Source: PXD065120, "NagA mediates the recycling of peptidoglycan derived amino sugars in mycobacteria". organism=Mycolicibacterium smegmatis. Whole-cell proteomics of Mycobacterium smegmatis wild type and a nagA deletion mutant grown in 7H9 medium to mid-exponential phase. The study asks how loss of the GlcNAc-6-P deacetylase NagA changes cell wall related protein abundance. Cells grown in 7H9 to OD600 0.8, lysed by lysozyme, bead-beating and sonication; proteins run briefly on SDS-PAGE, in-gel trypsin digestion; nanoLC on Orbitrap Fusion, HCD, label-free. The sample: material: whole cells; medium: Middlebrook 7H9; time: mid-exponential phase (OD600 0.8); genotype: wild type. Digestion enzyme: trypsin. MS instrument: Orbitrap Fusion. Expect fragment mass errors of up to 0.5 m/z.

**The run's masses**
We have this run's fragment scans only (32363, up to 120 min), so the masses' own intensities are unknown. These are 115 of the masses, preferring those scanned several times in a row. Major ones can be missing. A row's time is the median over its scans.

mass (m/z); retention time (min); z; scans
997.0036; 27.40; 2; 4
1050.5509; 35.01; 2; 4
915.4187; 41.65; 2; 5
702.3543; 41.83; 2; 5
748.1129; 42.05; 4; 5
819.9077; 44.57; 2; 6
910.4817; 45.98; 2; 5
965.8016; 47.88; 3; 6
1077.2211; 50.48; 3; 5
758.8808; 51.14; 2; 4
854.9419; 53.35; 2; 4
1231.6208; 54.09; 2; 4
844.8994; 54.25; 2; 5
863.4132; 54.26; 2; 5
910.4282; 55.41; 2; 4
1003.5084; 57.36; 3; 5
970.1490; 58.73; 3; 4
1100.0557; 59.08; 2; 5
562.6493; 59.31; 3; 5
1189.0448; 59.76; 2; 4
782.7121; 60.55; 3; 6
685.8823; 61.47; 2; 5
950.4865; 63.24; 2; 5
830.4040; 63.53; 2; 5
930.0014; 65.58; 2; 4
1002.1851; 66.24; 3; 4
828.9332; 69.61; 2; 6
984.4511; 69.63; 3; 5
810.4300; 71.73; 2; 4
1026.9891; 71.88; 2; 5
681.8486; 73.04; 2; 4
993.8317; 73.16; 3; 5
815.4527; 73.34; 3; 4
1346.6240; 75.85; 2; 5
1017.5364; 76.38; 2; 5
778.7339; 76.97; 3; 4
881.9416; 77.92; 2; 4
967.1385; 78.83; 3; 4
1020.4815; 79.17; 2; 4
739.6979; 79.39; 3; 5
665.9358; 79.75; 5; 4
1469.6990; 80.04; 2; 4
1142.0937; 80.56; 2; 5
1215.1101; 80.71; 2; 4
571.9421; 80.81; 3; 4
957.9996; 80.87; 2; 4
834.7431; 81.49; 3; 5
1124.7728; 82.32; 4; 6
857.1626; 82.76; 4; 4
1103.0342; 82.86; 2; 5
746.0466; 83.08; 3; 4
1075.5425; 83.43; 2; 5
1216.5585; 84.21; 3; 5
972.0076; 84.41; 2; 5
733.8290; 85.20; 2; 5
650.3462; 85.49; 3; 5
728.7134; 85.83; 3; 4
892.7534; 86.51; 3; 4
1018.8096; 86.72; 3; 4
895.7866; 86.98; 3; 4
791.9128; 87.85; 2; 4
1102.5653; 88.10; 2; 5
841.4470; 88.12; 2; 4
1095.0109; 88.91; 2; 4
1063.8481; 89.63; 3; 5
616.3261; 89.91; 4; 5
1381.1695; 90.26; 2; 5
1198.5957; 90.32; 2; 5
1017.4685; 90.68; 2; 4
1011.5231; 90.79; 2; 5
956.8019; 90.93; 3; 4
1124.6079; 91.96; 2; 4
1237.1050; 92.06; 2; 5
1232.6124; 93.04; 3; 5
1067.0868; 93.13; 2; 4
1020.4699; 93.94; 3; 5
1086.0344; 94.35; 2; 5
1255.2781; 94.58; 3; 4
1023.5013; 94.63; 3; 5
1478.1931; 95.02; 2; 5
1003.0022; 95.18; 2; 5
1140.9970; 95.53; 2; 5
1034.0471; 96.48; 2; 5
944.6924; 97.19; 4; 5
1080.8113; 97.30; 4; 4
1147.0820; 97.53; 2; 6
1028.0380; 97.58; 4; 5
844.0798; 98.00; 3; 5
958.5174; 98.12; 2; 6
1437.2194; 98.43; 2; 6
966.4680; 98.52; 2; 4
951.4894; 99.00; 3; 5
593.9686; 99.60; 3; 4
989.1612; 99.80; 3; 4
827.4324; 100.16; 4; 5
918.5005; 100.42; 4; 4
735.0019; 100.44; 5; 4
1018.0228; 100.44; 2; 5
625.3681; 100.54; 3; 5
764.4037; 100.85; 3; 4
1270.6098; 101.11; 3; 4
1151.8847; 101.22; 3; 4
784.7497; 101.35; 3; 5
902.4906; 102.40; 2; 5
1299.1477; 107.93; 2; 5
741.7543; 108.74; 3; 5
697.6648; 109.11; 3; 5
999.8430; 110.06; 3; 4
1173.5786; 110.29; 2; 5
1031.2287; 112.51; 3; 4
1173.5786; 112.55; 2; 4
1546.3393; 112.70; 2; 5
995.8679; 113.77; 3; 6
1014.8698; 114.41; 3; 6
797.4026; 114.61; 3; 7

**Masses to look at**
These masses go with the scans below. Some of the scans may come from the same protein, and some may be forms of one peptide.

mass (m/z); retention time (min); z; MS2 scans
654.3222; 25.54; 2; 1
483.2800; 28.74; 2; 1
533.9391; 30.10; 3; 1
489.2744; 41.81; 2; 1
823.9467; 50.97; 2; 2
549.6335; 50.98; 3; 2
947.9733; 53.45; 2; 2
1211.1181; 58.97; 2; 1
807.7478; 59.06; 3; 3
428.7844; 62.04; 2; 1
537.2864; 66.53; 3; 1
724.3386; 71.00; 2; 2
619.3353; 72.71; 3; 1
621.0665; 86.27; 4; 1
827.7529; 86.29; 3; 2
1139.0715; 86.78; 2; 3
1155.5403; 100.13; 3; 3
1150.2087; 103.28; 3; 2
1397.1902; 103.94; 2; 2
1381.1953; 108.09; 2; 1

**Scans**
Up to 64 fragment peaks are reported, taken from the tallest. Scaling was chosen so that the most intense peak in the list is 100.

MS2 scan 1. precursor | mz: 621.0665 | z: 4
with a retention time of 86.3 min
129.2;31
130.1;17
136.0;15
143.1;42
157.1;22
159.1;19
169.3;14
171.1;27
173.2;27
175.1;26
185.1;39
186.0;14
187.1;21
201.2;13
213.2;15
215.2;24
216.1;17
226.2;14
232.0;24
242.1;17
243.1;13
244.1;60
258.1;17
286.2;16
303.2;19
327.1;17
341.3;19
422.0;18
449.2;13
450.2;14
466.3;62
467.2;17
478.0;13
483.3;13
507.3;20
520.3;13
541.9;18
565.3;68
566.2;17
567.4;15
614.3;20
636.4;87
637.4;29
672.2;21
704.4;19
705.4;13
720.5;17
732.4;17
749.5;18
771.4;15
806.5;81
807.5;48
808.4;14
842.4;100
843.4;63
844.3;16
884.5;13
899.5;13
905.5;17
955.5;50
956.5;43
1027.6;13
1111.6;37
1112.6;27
Peak assignments: 244.1 (y2 +PK) | 704.4 (y6) | 129.2 (b2 +AG) | 258.1 (b3 +E) | 520.3 (b5 +FD) | 732.4 (b7 +VI) | 226.2 (y2-H2O) | 884.5 (b9-H2O)
Proposed sequence: AGEFDVIVAGGQESMSQAPHLLPK
Reliability: probable, 90%
Protein: Probable acetyl-CoA acetyltransferase (MSMEG_4920, A0R1Y7)

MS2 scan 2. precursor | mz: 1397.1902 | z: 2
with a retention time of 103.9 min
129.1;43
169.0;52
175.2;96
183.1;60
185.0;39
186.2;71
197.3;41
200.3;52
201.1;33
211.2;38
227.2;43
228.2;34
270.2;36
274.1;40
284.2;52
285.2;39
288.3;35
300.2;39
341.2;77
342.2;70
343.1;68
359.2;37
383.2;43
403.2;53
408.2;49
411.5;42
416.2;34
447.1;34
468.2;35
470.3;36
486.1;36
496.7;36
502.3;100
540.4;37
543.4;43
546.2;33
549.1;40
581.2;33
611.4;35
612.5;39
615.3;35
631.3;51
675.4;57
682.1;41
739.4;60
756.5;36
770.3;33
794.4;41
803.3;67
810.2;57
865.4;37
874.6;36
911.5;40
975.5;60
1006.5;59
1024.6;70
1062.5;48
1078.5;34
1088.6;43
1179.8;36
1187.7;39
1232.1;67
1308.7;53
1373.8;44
Peak assignments: 175.2 (y1 +R) | 675.4 (y6) | 803.3 (y8 +GA) | 874.6 (y9 +A) | 975.5 (y10 +T) | 1088.6 (y11 +L) | 1187.7 (y12 +V) | 186.2 (b2 +AN) | 540.4 (b6) | 770.3 (b8 +MV) | 1062.5 (b10 +EY) | 169.0 (b2-NH3)
Proposed sequence: ANVPASMVEYVIM(ox)GQVLTAGAGQM(ox)PAR
Reliability: secure, 98%
Protein: Probable acetyl-CoA acetyltransferase (MSMEG_4920, A0R1Y7)

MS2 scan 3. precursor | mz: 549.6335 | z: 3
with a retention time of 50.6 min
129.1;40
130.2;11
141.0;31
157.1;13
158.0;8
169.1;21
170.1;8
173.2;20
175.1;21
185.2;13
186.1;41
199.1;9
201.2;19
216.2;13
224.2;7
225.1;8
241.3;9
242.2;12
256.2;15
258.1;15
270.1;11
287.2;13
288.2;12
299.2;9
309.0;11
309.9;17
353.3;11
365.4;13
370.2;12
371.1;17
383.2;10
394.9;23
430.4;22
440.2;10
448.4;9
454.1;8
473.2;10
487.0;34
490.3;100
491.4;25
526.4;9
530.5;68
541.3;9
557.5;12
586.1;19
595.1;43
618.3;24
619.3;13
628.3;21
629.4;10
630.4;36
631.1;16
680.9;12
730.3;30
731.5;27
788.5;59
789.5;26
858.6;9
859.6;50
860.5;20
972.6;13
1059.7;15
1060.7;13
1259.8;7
Peak assignments: 175.1 (y1 +R) | 490.3 (y4 +PAF) | 618.3 (y5 +K) | 309.9 (y5++) | 788.5 (y7 +GL) | 859.6 (y8 +A) | 972.6 (y9 +L) | 487.0 (y9++) | 1059.7 (y10 +S) | 530.5 (y10++) | 595.1 (y11++ +E) | 1259.8 (y12 +A) | 630.4 (y12++) | 680.9 (y13++ +T) | 186.1 (b2 +AN) | 287.2 (b3 +T) | 370.2 (b4-H2O) | 394.9 (b8++ or y7++) | 430.4 (y8++ or b9++) | 491.4 (y4 M+1) | 619.3 (y5 M+1) | 789.5 (y7 M+1) | 860.5 (y8 M+1)
Proposed sequence: ANTTAESLAGLKPAFR
Reliability: secure, 99%
Protein: Probable acetyl-CoA acetyltransferase (MSMEG_4920, A0R1Y7)

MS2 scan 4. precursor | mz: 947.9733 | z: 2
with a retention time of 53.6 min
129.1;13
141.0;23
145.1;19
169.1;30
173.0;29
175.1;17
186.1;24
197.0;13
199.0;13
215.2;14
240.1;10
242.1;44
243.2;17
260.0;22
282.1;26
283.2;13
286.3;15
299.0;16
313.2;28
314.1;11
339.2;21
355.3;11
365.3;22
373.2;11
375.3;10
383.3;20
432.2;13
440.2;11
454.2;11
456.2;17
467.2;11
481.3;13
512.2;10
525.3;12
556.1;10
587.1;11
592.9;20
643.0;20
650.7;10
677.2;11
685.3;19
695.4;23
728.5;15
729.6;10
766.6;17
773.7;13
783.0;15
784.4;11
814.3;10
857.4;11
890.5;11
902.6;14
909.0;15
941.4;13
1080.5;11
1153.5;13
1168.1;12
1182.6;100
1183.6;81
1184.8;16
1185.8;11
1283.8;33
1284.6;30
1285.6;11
Peak assignments: 175.1 (y1 +R) | 467.2 (y3 +EY) | 1182.6 (y10) | 1283.8 (y11 +T) | 783.0 (y14++ +PAL) | 173.0 (b2 +TA) | 260.0 (b3 +S) | 242.1 (b3-H2O) | 313.2 (b4-H2O) | 481.3 (b6-H2O) | 145.1 (a2) | 685.3 (a8) | 695.4 (y5 or b8-H2O) | 1183.6 (y10 M+1) | 1284.6 (y11 M+1)
Proposed sequence: TASAPALTPSTTTVEEYR
Reliability: probable, 90%
Protein: Acyl-[acyl-carrier-protein] dehydrogenase MbtN (mbtN, I7FZF6)

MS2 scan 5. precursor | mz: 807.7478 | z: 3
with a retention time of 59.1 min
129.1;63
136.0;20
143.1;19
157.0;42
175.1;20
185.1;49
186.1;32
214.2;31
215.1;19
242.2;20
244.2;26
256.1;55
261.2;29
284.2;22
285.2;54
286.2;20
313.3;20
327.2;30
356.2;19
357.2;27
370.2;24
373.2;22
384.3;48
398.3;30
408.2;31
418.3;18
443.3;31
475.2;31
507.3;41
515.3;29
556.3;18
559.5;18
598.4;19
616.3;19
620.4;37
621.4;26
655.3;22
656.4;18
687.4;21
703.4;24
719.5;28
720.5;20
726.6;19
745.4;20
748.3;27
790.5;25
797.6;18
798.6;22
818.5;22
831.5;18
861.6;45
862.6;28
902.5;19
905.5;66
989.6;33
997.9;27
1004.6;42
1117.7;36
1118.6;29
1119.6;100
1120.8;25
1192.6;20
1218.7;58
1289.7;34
Peak assignments: 261.2 (y2 +NK) | 408.2 (y3 +M(ox)) | 507.3 (y4 +V) | 620.4 (y5 +I) | 719.5 (y6 +V) | 790.5 (y7 +A) | 861.6 (y8 +A) | 244.2 (b2 +KD) | 515.3 (b5 +GTI) | 687.4 (b7 +TA) | 831.5 (b9 +GS) | 902.5 (b10 +A) | 1117.7 (b12 +SQ) | 559.5 (b12++) | 745.4 (b16++) | 129.1 (y1-H2O) | 284.2 (b3-NH3) | 598.4 (b6-H2O) | 616.3 (b6 or b13++) | 989.6 (y10 or b11) | 862.6 (y8 M+1) | 1118.6 (b12 M+1)
Proposed sequence: KDGTITAGSASQISDGAAAVIVM(ox)NK
Reliability: secure, 99%
Protein: Probable acetyl-CoA acetyltransferase (MSMEG_4920, A0R1Y7)

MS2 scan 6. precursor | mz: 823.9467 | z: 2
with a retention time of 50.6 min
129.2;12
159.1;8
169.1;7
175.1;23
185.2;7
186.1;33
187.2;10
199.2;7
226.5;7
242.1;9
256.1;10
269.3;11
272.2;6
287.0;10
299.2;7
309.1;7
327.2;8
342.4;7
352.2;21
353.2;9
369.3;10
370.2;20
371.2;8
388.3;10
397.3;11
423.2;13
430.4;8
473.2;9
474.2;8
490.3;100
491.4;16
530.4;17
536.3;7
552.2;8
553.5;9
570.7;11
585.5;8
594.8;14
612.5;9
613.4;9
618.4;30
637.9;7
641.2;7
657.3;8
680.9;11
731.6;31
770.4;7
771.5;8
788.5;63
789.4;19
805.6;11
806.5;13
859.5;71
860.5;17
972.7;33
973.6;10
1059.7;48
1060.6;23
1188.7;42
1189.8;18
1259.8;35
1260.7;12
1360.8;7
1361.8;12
Same neutral mass as scan 3, in a different charge state and at about the same time. Recurring here: scan 3's y7, y8, y9, y10, y10++, y11++, y12 and y13++.
Peak assignments: 175.1 (y1 +R) | 490.3 (y4 +PAF) | 618.4 (y5 +K) | 788.5 (y7 +GL) | 859.5 (y8 +A) | 430.4 (y8++) | 972.7 (y9 +L) | 1059.7 (y10 +S) | 530.4 (y10++) | 1188.7 (y11 +E) | 594.8 (y11++) | 1259.8 (y12 +A) | 1360.8 (y13 +T) | 680.9 (y13++) | 186.1 (b2 +AN) | 388.3 (b4 +TT) | 473.2 (y4-NH3) | 771.5 (y7-NH3) | 169.1 (b2-NH3) | 269.3 (b3-H2O) | 370.2 (b4-H2O) | 657.3 (b7-H2O) | 731.6 (y6 or y14++) | 491.4 (y4 M+1) | 789.4 (y7 M+1) | 860.5 (y8 M+1) | 973.6 (y9 M+1) | 1060.6 (y10 M+1) | 1189.8 (y11 M+1) | 1260.7 (y12 M+1)
Proposed sequence: ANTTAESLAGLKPAFR
Reliability: secure, 99%
Protein: Probable acetyl-CoA acetyltransferase (MSMEG_4920, A0R1Y7)

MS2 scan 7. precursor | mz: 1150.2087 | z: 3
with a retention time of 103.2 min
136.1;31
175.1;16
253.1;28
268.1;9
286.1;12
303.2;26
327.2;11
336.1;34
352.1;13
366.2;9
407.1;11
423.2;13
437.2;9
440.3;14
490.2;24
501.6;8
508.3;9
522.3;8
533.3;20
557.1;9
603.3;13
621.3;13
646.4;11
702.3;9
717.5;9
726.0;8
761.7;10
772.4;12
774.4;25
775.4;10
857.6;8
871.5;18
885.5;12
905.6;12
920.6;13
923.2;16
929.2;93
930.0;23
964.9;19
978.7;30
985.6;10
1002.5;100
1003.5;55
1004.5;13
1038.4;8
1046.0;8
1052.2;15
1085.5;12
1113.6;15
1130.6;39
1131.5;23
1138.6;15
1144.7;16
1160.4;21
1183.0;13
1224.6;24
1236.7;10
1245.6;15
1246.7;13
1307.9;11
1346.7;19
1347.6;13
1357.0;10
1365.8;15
Peak assignments: 175.1 (y1 +R) | 303.2 (y2 +Q) | 533.3 (y4 +TE) | 646.4 (y5 +L) | 717.5 (y6 +A) | 774.4 (y7 +G) | 1002.5 (y9 +PM) | 1130.6 (y10 +Q) | 1245.6 (y11 +D) | 1346.7 (y12 +T) | 923.2 (y16++) | 1307.9 (y23++) | 1038.4 (y28+++) | 336.1 (b3 +YGD) | 407.1 (b4 +A) | 508.3 (b5 +T) | 621.3 (b6 +L) | 1085.5 (b10) | 871.5 (b16++) | 929.2 (b17++ +D) | 978.7 (b18++ +V) | 1052.2 (b19++ +F) | 1160.4 (b21++ +TD) | 286.1 (y2-NH3) | 1113.6 (y10-NH3) | 490.2 (b5-H2O) | 603.3 (b6-H2O) | 136.1 (immonium Y) | 775.4 (y7 M+1) | 1003.5 (y9 M+1) | 1131.5 (y10 M+1) | 1246.7 (y11 M+1) | 1347.6 (y12 M+1)
Proposed sequence: YGDATLVDHLAYDGLHDVFTDQPMGALTEQR
Reliability: secure, 99%
Protein: Probable acetyl-CoA acetyltransferase (MSMEG_4920, A0R1Y7)

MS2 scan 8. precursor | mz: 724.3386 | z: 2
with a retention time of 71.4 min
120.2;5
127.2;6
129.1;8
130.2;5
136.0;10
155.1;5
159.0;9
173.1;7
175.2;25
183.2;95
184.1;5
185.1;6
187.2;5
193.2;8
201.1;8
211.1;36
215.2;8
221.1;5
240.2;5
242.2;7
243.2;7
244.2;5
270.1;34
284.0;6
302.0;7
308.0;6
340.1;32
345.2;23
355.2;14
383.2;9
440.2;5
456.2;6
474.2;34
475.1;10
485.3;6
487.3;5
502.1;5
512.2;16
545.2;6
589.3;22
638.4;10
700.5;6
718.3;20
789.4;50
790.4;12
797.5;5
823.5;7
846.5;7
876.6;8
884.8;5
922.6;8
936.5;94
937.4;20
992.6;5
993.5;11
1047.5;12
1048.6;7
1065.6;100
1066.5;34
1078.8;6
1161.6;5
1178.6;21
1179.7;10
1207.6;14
Peak assignments: 175.2 (y1 +R) | 345.2 (y3 +GI) | 474.2 (y4 +E) | 589.3 (y5 +D) | 718.3 (y6 +E) | 789.4 (y7 +A) | 936.5 (y8 +F) | 1065.6 (y9 +E) | 1178.6 (y10 +I) | 638.4 (y11++ +P) | 173.1 (b2 +GD) | 270.1 (b3 +P) | 383.2 (b4 +I) | 512.2 (b5 +E) | 456.2 (y4-H2O) | 700.5 (y6-H2O) | 1047.5 (y9-H2O) | 1161.6 (y10-NH3) | 155.1 (b2-H2O) | 242.2 (a3) | 355.2 (a4) | 120.2 (immonium F) | 475.1 (y4 M+1) | 790.4 (y7 M+1) | 937.4 (y8 M+1) | 1048.6 (y9-H2O M+1) | 1066.5 (y9 M+1) | 1179.7 (y10 M+1)
Proposed sequence: GDPIEFAEDEGIR
Reliability: secure, 99%
Protein: Probable acetyl-CoA acetyltransferase (MSMEG_4920, A0R1Y7)

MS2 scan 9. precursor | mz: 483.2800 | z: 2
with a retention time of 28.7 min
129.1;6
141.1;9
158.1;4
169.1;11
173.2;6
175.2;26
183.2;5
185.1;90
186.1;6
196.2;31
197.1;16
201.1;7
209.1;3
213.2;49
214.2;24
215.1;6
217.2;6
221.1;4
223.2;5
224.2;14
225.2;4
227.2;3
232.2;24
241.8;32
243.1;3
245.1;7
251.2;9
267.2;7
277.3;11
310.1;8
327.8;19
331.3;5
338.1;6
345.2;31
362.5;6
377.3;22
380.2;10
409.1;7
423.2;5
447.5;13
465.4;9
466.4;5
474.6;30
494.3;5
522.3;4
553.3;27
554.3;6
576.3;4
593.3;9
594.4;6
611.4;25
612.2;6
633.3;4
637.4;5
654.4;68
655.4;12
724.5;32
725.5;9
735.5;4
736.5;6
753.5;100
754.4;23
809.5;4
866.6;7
Peak assignments: 175.2 (y1 +R) | 232.2 (y2 +G) | 345.2 (y3 +L) | 241.8 (y4++ +H) | 611.4 (y5 +E) | 724.5 (y6 +I) | 158.1 (y1-NH3) | 224.2 (b2-H2O) | 338.1 (b3-NH3) | 593.3 (y5-H2O or a5) | 474.6 (p-H2O++) | 612.2 (y5 M+1) | 725.5 (y6 M+1)
Proposed sequence: QLIEHLGR
Reliability: secure, 99%
Protein: Acyl-[acyl-carrier-protein] dehydrogenase MbtN (mbtN, I7FZF6)

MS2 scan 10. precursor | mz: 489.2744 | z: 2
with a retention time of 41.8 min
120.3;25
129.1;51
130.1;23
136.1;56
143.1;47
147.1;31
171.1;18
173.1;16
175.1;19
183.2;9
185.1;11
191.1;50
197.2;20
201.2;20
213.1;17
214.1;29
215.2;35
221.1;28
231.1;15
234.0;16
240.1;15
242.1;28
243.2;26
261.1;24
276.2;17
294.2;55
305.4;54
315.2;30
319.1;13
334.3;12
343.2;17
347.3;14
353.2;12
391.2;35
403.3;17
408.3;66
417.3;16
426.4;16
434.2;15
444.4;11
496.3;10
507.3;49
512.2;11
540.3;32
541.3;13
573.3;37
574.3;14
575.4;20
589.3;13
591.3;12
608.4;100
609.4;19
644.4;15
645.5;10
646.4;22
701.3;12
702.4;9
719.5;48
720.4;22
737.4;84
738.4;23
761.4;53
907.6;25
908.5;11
Peak assignments: 147.1 (y1 +K) | 261.1 (y3 +GG) | 403.3 (y5 +AA) | 573.3 (y7 +GI) | 644.4 (y8 +A) | 221.1 (b2 +YG) | 334.3 (b3 +L) | 575.4 (b6 +AGI) | 646.4 (b7 +A) | 129.1 (y1-H2O) | 574.3 (y7 M+1)
Proposed sequence: YGLAGIAAGGK
Reliability: probable, 90%
Protein: Acyl-[acyl-carrier-protein] dehydrogenase MbtN (mbtN, I7FZF6)

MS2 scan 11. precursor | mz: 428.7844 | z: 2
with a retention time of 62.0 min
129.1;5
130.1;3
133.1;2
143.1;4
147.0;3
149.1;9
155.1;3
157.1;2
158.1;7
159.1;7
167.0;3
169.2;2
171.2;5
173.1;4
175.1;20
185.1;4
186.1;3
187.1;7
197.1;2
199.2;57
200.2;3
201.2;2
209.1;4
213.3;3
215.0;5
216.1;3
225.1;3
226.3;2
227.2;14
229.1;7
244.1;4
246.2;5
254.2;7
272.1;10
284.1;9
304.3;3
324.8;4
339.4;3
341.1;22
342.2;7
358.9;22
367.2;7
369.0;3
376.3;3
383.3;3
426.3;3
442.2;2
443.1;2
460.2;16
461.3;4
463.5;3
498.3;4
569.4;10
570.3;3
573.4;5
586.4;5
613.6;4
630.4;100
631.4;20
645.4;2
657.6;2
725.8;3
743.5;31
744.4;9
Peak assignments: 175.1 (y1 +R) | 246.2 (y2 +A) | 460.2 (y4 +TL) | 573.4 (y5 +I) | 630.4 (y6 +G) | 743.5 (y7 +L) | 227.2 (b2 +IL) | 284.1 (b3 +G) | 498.3 (b5 +IT) | 157.1 (y1-H2O) | 158.1 (y1-NH3) | 229.1 (y2-NH3) | 341.1 (y3-H2O) | 209.1 (b2-H2O) | 199.2 (a2) | 461.3 (y4 M+1) | 631.4 (y6 M+1) | 744.4 (y7 M+1)
Proposed sequence: ILGITLAR
Reliability: secure, 99%
Protein: Acyl-[acyl-carrier-protein] dehydrogenase MbtN (mbtN, I7FZF6)

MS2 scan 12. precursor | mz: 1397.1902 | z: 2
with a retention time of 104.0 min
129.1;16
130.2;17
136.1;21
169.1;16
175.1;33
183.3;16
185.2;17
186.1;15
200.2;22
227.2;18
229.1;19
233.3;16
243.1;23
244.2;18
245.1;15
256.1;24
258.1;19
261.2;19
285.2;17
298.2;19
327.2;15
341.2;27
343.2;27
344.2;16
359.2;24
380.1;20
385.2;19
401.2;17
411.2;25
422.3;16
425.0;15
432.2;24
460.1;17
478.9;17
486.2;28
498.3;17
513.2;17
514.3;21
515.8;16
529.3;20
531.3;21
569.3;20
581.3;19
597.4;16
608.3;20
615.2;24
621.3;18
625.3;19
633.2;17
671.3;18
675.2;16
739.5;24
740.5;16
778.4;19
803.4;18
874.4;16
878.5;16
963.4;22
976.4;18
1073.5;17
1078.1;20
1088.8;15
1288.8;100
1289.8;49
Same precursor as scan 2 and at about the same time. Recurring here: that scan's y1, y6, y8 and y9.
Peak assignments: 175.1 (y1 +R) | 343.2 (y3 +PA) | 675.2 (y6 +GQM(ox)) | 803.4 (y8 +GA) | 874.4 (y9 +A) | 285.2 (b3 +ANV) | 671.3 (b7) | 229.1 (y2-NH3) | 169.1 (b2-NH3) | 136.1 (immonium Y)
Proposed sequence: ANVPASMVEYVIM(ox)GQVLTAGAGQM(ox)PAR
Reliability: favoured, 75%
Lower-ranked matches: ANVPASM(ox)VEYVIMGQVLTAGAGQM(ox)PAR - outside chance, 15%
Same sequence; the site is what is uncertain.
Protein: Probable acetyl-CoA acetyltransferase (MSMEG_4920, A0R1Y7)

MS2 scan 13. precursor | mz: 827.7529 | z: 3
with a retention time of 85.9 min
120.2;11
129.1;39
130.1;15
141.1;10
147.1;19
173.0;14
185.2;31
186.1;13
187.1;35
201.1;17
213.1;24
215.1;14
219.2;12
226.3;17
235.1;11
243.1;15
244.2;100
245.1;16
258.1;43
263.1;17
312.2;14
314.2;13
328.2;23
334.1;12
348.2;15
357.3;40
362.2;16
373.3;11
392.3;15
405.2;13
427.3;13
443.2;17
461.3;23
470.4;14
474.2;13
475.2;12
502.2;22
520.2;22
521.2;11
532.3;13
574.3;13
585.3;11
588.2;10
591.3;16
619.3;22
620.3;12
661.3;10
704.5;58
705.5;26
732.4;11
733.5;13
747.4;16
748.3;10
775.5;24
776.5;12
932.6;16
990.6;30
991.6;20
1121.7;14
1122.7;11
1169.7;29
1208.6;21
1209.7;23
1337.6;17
Same neutral mass as scan 1, at another charge and at about the same time. Recurring here: scan 1's b2, b3, b5, b7, y2 and y6.
Peak assignments: 147.1 (y1 +K) | 244.2 (y2 +P) | 357.3 (y3 +L) | 470.4 (y4 +L) | 704.5 (y6 +PH) | 775.5 (y7 +A) | 990.6 (y9 +SQ) | 1121.7 (y10 +M) | 1208.6 (y11 +S) | 1337.6 (y12 +E) | 733.5 (y13++ +Q) | 129.1 (b2 +AG) | 258.1 (b3 +E) | 405.2 (b4 +F) | 520.2 (b5 +D) | 619.3 (b6 +V) | 732.4 (b7 +I) | 502.2 (b5-H2O) | 591.3 (a6) | 120.2 (immonium F) | 705.5 (y6 M+1) | 776.5 (y7 M+1) | 991.6 (y9 M+1) | 1122.7 (y10 M+1)
Proposed sequence: AGEFDVIVAGGQESMSQAPHLLPK
Reliability: secure, 99%
Protein: Probable acetyl-CoA acetyltransferase (MSMEG_4920, A0R1Y7)

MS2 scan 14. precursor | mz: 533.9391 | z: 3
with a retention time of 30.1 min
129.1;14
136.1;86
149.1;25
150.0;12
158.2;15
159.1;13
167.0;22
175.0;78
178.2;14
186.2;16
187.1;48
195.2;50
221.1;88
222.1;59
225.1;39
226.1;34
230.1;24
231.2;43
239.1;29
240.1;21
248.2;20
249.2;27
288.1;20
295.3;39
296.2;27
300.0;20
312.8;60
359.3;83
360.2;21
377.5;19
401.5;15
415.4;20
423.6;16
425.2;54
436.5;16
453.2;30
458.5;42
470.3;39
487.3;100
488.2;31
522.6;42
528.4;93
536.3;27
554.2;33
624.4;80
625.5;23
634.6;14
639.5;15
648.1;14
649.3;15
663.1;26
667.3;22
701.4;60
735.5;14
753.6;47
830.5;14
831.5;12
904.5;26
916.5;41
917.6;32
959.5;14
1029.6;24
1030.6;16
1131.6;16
Peak assignments: 175.0 (y1 +R) | 359.3 (y3 +AL) | 487.3 (y4 +Q) | 624.4 (y5 +H) | 312.8 (y5++) | 753.6 (y6 +E) | 377.5 (y6++) | 916.5 (y7 +Y) | 1029.6 (y8 +L) | 634.6 (y10++ +HT) | 423.6 (y10+++) | 663.1 (y11++ +G) | 470.3 (b4) | 158.2 (y1-NH3) | 735.5 (y6-H2O) | 453.2 (b4-NH3) | 667.3 (b6-NH3) | 415.4 (b7-H2O++) | 959.5 (b8-NH3) | 248.2 (a2) | 136.1 (immonium Y) | 360.2 (y3 M+1) | 488.2 (y4 M+1) | 625.5 (y5 M+1) | 1030.6 (y8 M+1)
Proposed sequence: QFGHTLYEHQALR
Reliability: secure, 99%
Protein: Acyl-[acyl-carrier-protein] dehydrogenase MbtN (mbtN, I7FZF6)

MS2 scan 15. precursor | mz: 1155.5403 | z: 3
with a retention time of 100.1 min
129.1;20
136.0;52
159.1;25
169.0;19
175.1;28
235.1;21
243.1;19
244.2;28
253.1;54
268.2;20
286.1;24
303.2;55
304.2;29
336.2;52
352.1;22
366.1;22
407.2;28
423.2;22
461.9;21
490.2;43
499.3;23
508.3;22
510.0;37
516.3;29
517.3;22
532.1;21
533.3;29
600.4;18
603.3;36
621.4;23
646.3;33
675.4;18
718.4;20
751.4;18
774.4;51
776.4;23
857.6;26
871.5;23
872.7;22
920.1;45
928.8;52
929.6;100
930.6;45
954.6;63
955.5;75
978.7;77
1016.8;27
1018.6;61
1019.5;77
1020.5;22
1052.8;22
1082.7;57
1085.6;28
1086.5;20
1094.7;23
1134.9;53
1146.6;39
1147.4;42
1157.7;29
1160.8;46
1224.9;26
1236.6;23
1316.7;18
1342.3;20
Against scan 7, the neutral mass is about 15.99 Da heavier. Recurring here: scan 7's b16++, b17++, b18++, y1, y2, y4, y5 and y7. Moved by the same mass: scan 7's y9 to 1018.6, y10 to 1146.6.
Peak assignments: 175.1 (y1 +R) | 303.2 (y2 +Q) | 533.3 (y4 +TE) | 646.3 (y5 +L) | 774.4 (y7 +GA) | 1018.6 (y9 +PM(ox)) | 510.0 (y9++) | 1146.6 (y10 +Q) | 336.2 (b3 +YGD) | 407.2 (b4 +A) | 508.3 (b5 +T) | 621.4 (b6 +L) | 1085.6 (b10) | 871.5 (b16++) | 928.8 (b17++ +D) | 978.7 (b18++ +V) | 286.1 (y2-NH3) | 516.3 (y4-NH3) | 603.3 (b6-H2O) | 920.1 (b17-H2O++) | 136.0 (immonium Y) | 1086.5 (b10 M+1)
Proposed sequence: YGDATLVDHLAYDGLHDVFTDQPM(ox)GALTEQR
Reliability: secure, 99%
Protein: Probable acetyl-CoA acetyltransferase (MSMEG_4920, A0R1Y7)

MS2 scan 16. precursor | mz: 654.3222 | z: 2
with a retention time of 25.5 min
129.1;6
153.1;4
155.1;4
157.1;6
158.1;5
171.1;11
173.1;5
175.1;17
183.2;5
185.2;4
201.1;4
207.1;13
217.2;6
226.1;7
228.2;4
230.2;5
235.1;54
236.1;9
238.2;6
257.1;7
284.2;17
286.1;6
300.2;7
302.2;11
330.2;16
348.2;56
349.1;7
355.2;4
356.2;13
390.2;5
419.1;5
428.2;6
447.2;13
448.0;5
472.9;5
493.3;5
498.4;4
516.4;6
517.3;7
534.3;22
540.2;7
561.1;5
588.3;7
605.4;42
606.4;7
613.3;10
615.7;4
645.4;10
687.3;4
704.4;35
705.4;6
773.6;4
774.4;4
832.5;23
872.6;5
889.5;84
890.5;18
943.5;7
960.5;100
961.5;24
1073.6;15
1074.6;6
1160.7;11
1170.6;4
Peak assignments: 175.1 (y1 +R) | 390.2 (y3 +SQ) | 447.2 (y4 +G) | 534.3 (y5 +S) | 605.4 (y6 +A) | 704.4 (y7 +V) | 832.5 (y8 +Q) | 889.5 (y9 +G) | 960.5 (y10 +A) | 1073.6 (y11 +I) | 1160.7 (y12 +S) | 235.1 (b2 +M(ox)S) | 348.2 (b3 +I) | 419.1 (b4 +A) | 774.4 (b8) | 157.1 (y1-H2O) | 286.1 (y2-NH3) | 517.3 (y5-NH3) | 588.3 (y6-NH3) | 687.3 (y7-NH3) | 872.6 (y9-NH3) | 943.5 (y10-NH3) | 217.2 (b2-H2O) | 330.2 (b3-H2O) | 207.1 (a2) | 645.4 (p-H2O++) | 448.0 (y4 M+1) | 606.4 (y6 M+1) | 705.4 (y7 M+1) | 890.5 (y9 M+1) | 961.5 (y10 M+1) | 1074.6 (y11 M+1)
Proposed sequence: M(ox)SIAGQVASGSQR
Reliability: secure, 99%
Protein: Acyl-[acyl-carrier-protein] dehydrogenase MbtN (mbtN, I7FZF6)

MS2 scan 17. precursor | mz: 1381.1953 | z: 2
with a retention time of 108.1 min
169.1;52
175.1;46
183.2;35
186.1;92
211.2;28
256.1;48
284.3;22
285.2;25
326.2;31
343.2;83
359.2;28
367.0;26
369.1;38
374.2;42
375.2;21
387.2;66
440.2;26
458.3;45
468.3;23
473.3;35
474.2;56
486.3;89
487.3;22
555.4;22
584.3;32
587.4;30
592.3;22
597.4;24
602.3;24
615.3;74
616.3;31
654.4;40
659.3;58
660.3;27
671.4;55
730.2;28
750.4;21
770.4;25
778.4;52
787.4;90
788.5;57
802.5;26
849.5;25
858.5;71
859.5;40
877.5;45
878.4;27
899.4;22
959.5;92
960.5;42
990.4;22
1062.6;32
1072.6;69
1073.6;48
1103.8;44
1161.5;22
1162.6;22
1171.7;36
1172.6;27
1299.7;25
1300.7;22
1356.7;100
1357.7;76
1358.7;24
Relative to scan 2, this peptide measures about 31.99 Da lighter. The peaks in common include scan 2's b2, b8, b10 and y1.
Peak assignments: 175.1 (y1 +R) | 343.2 (y3 +PA) | 474.2 (y4 +M) | 602.3 (y5 +Q) | 659.3 (y6 +G) | 787.4 (y8 +GA) | 858.5 (y9 +A) | 959.5 (y10 +T) | 1072.6 (y11 +L) | 1171.7 (y12 +V) | 1299.7 (y13 +Q) | 1356.7 (y14 +G) | 186.1 (b2 +AN) | 285.2 (b3 +V) | 671.4 (b7) | 770.4 (b8 +V) | 899.4 (b9 +E) | 1062.6 (b10 +Y) | 1161.5 (b11 +V) | 584.3 (y5-H2O) | 169.1 (b2-NH3) | 660.3 (y6 M+1) | 788.5 (y8 M+1) | 859.5 (y9 M+1) | 960.5 (y10 M+1) | 1073.6 (y11 M+1) | 1172.6 (y12 M+1) | 1300.7 (y13 M+1) | 1357.7 (y14 M+1)
Proposed sequence: ANVPASMVEYVIMGQVLTAGAGQMPAR
Reliability: secure, 99%
Protein: Probable acetyl-CoA acetyltransferase (MSMEG_4920, A0R1Y7)

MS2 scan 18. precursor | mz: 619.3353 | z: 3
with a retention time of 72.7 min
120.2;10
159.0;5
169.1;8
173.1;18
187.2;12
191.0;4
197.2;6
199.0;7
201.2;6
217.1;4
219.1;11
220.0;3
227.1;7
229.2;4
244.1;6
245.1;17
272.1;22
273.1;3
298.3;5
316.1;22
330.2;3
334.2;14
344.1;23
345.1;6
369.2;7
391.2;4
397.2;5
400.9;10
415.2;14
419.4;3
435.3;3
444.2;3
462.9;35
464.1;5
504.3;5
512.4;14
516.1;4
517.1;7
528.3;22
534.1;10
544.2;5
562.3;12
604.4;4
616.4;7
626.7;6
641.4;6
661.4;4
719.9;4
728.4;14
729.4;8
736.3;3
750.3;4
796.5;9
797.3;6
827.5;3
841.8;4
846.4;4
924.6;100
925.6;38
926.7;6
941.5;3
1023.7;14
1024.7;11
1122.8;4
Peak assignments: 528.3 (y4) | 641.4 (y5 +I) | 728.4 (y6 +S) | 827.5 (y7 +V) | 924.6 (y8 +P) | 462.9 (y8++) | 1023.7 (y9 +V) | 512.4 (y9++) | 1122.8 (y10 +V) | 173.1 (b2 +DG) | 272.1 (b3 +V) | 846.4 (b16-H2O++) | 244.1 (a3) | 391.2 (a4) | 562.3 (y15+++ or y10++) | 120.2 (immonium F) | 729.4 (y6 M+1) | 925.6 (y8 M+1) | 1024.7 (y9 M+1)
Proposed sequence: DGVFADEVVPVSIPQRK
Reliability: secure, 98%
Protein: Probable acetyl-CoA acetyltransferase (MSMEG_4920, A0R1Y7)

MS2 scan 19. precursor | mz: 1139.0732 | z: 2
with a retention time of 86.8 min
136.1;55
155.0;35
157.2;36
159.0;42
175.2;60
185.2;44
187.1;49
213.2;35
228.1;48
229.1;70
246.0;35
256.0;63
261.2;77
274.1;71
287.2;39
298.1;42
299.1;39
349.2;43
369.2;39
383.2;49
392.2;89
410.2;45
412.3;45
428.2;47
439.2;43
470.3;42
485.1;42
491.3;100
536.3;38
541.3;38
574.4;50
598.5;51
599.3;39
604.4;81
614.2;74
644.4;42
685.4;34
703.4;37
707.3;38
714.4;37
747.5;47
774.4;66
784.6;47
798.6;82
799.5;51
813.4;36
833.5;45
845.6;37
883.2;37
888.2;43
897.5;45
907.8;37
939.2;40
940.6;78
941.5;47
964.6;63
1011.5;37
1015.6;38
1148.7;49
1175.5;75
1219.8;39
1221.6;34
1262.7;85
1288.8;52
Peak assignments: 261.2 (y2 +NK) | 392.2 (y3 +M) | 491.3 (y4 +V) | 604.4 (y5 +I) | 845.6 (y8 +AAV) | 1175.5 (y12) | 1288.8 (y13 +I) | 274.1 (b3 +DGT) | 155.0 (b2-H2O) | 470.3 (b5-H2O) | 685.4 (y6-H2O or b8-H2O) | 703.4 (b8 or y6) | 774.4 (b9 or y7)
Proposed sequence: DGTITAGSASQISDGAAAVIVMNK
Reliability: probable, 90%
Protein: Probable acetyl-CoA acetyltransferase (MSMEG_4920, A0R1Y7)

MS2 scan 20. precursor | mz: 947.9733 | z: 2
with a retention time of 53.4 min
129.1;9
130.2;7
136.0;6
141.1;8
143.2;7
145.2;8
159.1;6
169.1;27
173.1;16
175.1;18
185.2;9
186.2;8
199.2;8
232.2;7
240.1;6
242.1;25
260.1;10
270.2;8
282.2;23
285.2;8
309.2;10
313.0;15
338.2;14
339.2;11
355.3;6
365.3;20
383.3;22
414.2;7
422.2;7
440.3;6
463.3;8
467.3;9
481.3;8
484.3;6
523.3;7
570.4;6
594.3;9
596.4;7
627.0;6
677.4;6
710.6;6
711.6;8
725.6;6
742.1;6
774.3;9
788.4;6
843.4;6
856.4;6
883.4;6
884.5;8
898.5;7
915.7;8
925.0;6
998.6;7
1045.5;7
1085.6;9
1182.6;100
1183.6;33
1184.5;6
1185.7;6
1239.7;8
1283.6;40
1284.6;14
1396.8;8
Same precursor as scan 4 and at about the same time. Shared peaks include scan 4's b2, b3, y1, y3, y10 and y11.
Peak assignments: 175.1 (y1 +R) | 338.2 (y2 +Y) | 467.3 (y3 +E) | 596.4 (y4 +E) | 1085.6 (y9) | 1182.6 (y10 +P) | 1283.6 (y11 +T) | 1396.8 (y12 +L) | 173.1 (b2 +TA) | 260.1 (b3 +S) | 677.4 (y5-H2O) | 242.1 (b3-H2O) | 313.0 (b4-H2O) | 481.3 (b6-H2O) | 594.3 (b7-H2O) | 145.2 (a2) | 232.2 (a3) | 136.0 (immonium Y) | 1183.6 (y10 M+1) | 1284.6 (y11 M+1)
Proposed sequence: TASAPALTPSTTTVEEYR
Reliability: secure, 99%
Protein: Acyl-[acyl-carrier-protein] dehydrogenase MbtN (mbtN, I7FZF6)

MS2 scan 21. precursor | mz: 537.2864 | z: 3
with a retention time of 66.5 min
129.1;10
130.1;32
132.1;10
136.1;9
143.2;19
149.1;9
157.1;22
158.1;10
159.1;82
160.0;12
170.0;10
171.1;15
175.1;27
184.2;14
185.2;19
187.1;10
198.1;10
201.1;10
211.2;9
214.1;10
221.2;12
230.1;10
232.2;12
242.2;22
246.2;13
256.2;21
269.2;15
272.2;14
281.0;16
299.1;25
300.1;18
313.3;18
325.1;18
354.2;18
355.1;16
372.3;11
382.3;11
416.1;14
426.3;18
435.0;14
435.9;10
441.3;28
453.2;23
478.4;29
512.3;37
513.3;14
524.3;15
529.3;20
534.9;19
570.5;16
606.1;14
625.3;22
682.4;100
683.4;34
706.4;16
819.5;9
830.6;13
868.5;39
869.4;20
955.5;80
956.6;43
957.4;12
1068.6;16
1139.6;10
Peak assignments: 175.1 (y1 +R) | 441.3 (y3 +HE) | 221.2 (y3++) | 512.3 (y4 +A) | 625.3 (y5 +L) | 682.4 (y6 +G) | 868.5 (y7 +W) | 435.0 (y7++) | 955.5 (y8 +S) | 478.4 (y8++) | 1068.6 (y9 +I) | 534.9 (y9++) | 1139.6 (y10 +A) | 570.5 (y10++) | 606.1 (y11++ +A) | 129.1 (b2 +AG) | 230.1 (b3 +T) | 157.1 (y1-H2O) | 269.2 (b4-H2O) | 382.3 (b5-H2O) | 524.3 (b7-H2O) | 313.3 (y5++ or y8-H2O+++) | 159.1 (immonium W) | 513.3 (y4 M+1) | 683.4 (y6 M+1) | 869.4 (y7 M+1) | 956.6 (y8 M+1)
Proposed sequence: AGTGLAAISWGLAHER
Reliability: secure, 99%
Protein: Acyl-[acyl-carrier-protein] dehydrogenase MbtN (mbtN, I7FZF6)

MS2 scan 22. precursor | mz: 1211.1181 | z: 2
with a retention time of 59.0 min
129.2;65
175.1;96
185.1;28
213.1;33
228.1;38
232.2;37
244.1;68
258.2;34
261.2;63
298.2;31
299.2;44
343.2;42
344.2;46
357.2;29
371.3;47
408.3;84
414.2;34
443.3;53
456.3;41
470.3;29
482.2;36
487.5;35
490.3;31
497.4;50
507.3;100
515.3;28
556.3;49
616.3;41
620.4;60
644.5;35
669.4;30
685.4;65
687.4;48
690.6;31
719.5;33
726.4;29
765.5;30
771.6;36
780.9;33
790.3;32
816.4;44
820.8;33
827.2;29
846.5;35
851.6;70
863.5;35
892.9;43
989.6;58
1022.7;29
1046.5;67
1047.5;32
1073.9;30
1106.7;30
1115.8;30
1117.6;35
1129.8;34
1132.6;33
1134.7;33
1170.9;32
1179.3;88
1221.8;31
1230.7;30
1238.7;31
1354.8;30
The same neutral mass as scan 5, in a different charge state and at about the same time. The peaks in common include scan 5's b7, b12, y2, y3, y4, y5, y6 and y7.
Peak assignments: 261.2 (y2 +NK) | 408.3 (y3 +M(ox)) | 507.3 (y4 +V) | 620.4 (y5 +I) | 719.5 (y6 +V) | 790.3 (y7 +A) | 989.6 (y10 +GAA) | 244.1 (b2 +KD) | 515.3 (b5 +GTI) | 616.3 (b6 +T) | 687.4 (b7 +A) | 1117.6 (b12) | 1230.7 (b13 +I) | 129.2 (y1-H2O) | 497.4 (b5-H2O) | 669.4 (b7-H2O) | 726.4 (b8-H2O)
Proposed sequence: KDGTITAGSASQISDGAAAVIVM(ox)NK
Reliability: secure, 99%
Protein: Probable acetyl-CoA acetyltransferase (MSMEG_4920, A0R1Y7)

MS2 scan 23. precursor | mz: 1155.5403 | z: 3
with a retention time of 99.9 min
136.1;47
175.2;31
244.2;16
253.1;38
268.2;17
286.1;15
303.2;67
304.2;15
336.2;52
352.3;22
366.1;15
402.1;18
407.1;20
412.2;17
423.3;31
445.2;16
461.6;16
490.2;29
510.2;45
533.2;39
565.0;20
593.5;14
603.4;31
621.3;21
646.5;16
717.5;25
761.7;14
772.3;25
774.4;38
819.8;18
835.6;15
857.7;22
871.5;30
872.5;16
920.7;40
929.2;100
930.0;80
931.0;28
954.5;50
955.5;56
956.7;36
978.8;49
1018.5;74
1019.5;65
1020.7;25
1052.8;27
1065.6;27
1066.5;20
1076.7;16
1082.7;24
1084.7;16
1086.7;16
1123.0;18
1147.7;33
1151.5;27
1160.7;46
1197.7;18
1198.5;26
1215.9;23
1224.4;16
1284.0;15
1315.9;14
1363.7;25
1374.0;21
Same precursor as scan 15 and at about the same time. Recurring here: that scan's b17++, b18++, y1, y2, y4, y5, y7 and y9.
Peak assignments: 175.2 (y1 +R) | 303.2 (y2 +Q) | 533.2 (y4 +TE) | 646.5 (y5 +L) | 717.5 (y6 +A) | 774.4 (y7 +G) | 1018.5 (y9 +PM(ox)) | 1315.9 (y23++) | 336.2 (b3 +YGD) | 407.1 (b4 +A) | 621.3 (b6 +TL) | 835.6 (b8 +VD) | 871.5 (b16++) | 929.2 (b17++ +D) | 978.8 (b18++ +V) | 1224.4 (b22++) | 286.1 (y2-NH3) | 490.2 (b5-H2O) | 603.4 (b6-H2O) | 954.5 (b9-H2O) | 136.1 (immonium Y)
Proposed sequence: YGDATLVDHLAYDGLHDVFTDQPM(ox)GALTEQR
Reliability: secure, 99%
Protein: Probable acetyl-CoA acetyltransferase (MSMEG_4920, A0R1Y7)

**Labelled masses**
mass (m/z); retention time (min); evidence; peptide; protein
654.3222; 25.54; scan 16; M(ox)SIAGQVASGSQR; mbtN
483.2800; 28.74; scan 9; QLIEHLGR; mbtN
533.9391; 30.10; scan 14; QFGHTLYEHQALR; mbtN
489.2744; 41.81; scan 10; YGLAGIAAGGK; mbtN
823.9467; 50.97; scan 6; ANTTAESLAGLKPAFR; MSMEG_4920
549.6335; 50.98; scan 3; ANTTAESLAGLKPAFR; MSMEG_4920
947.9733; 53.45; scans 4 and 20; TASAPALTPSTTTVEEYR; mbtN
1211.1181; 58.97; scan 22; KDGTITAGSASQISDGAAAVIVM(ox)NK; MSMEG_4920
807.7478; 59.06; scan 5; KDGTITAGSASQISDGAAAVIVM(ox)NK; MSMEG_4920
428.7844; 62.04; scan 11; ILGITLAR; mbtN
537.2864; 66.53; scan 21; AGTGLAAISWGLAHER; mbtN
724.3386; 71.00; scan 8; GDPIEFAEDEGIR; MSMEG_4920
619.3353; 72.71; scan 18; DGVFADEVVPVSIPQRK; MSMEG_4920
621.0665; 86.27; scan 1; AGEFDVIVAGGQESMSQAPHLLPK; MSMEG_4920
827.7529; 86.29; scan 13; AGEFDVIVAGGQESMSQAPHLLPK; MSMEG_4920
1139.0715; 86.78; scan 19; DGTITAGSASQISDGAAAVIVMNK; MSMEG_4920
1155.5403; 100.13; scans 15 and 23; YGDATLVDHLAYDGLHDVFTDQPM(ox)GALTEQR; MSMEG_4920
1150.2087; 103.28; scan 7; YGDATLVDHLAYDGLHDVFTDQPMGALTEQR; MSMEG_4920
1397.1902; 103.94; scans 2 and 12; ANVPASMVEYVIM(ox)GQVLTAGAGQM(ox)PAR; MSMEG_4920
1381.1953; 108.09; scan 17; ANVPASMVEYVIMGQVLTAGAGQMPAR; MSMEG_4920

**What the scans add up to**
- Scans 1, 2, 3, 5, 6, 7, 8, 12, 13, 15, 17, 18, 19, 22 and 23: 8 peptides of Probable acetyl-CoA acetyltransferase (MSMEG_4920, A0R1Y7). These scans cover residues 37-63, 100-123, 130-160 and 188-258 of its 388 residues.
- Scans 4, 9, 10, 11, 14, 16, 20 and 21: 7 peptides of Acyl-[acyl-carrier-protein] dehydrogenase MbtN (mbtN, I7FZF6). These scans cover residues 2-19, 46-53, 231-267, 273-285 and 300-310 of its 394 residues.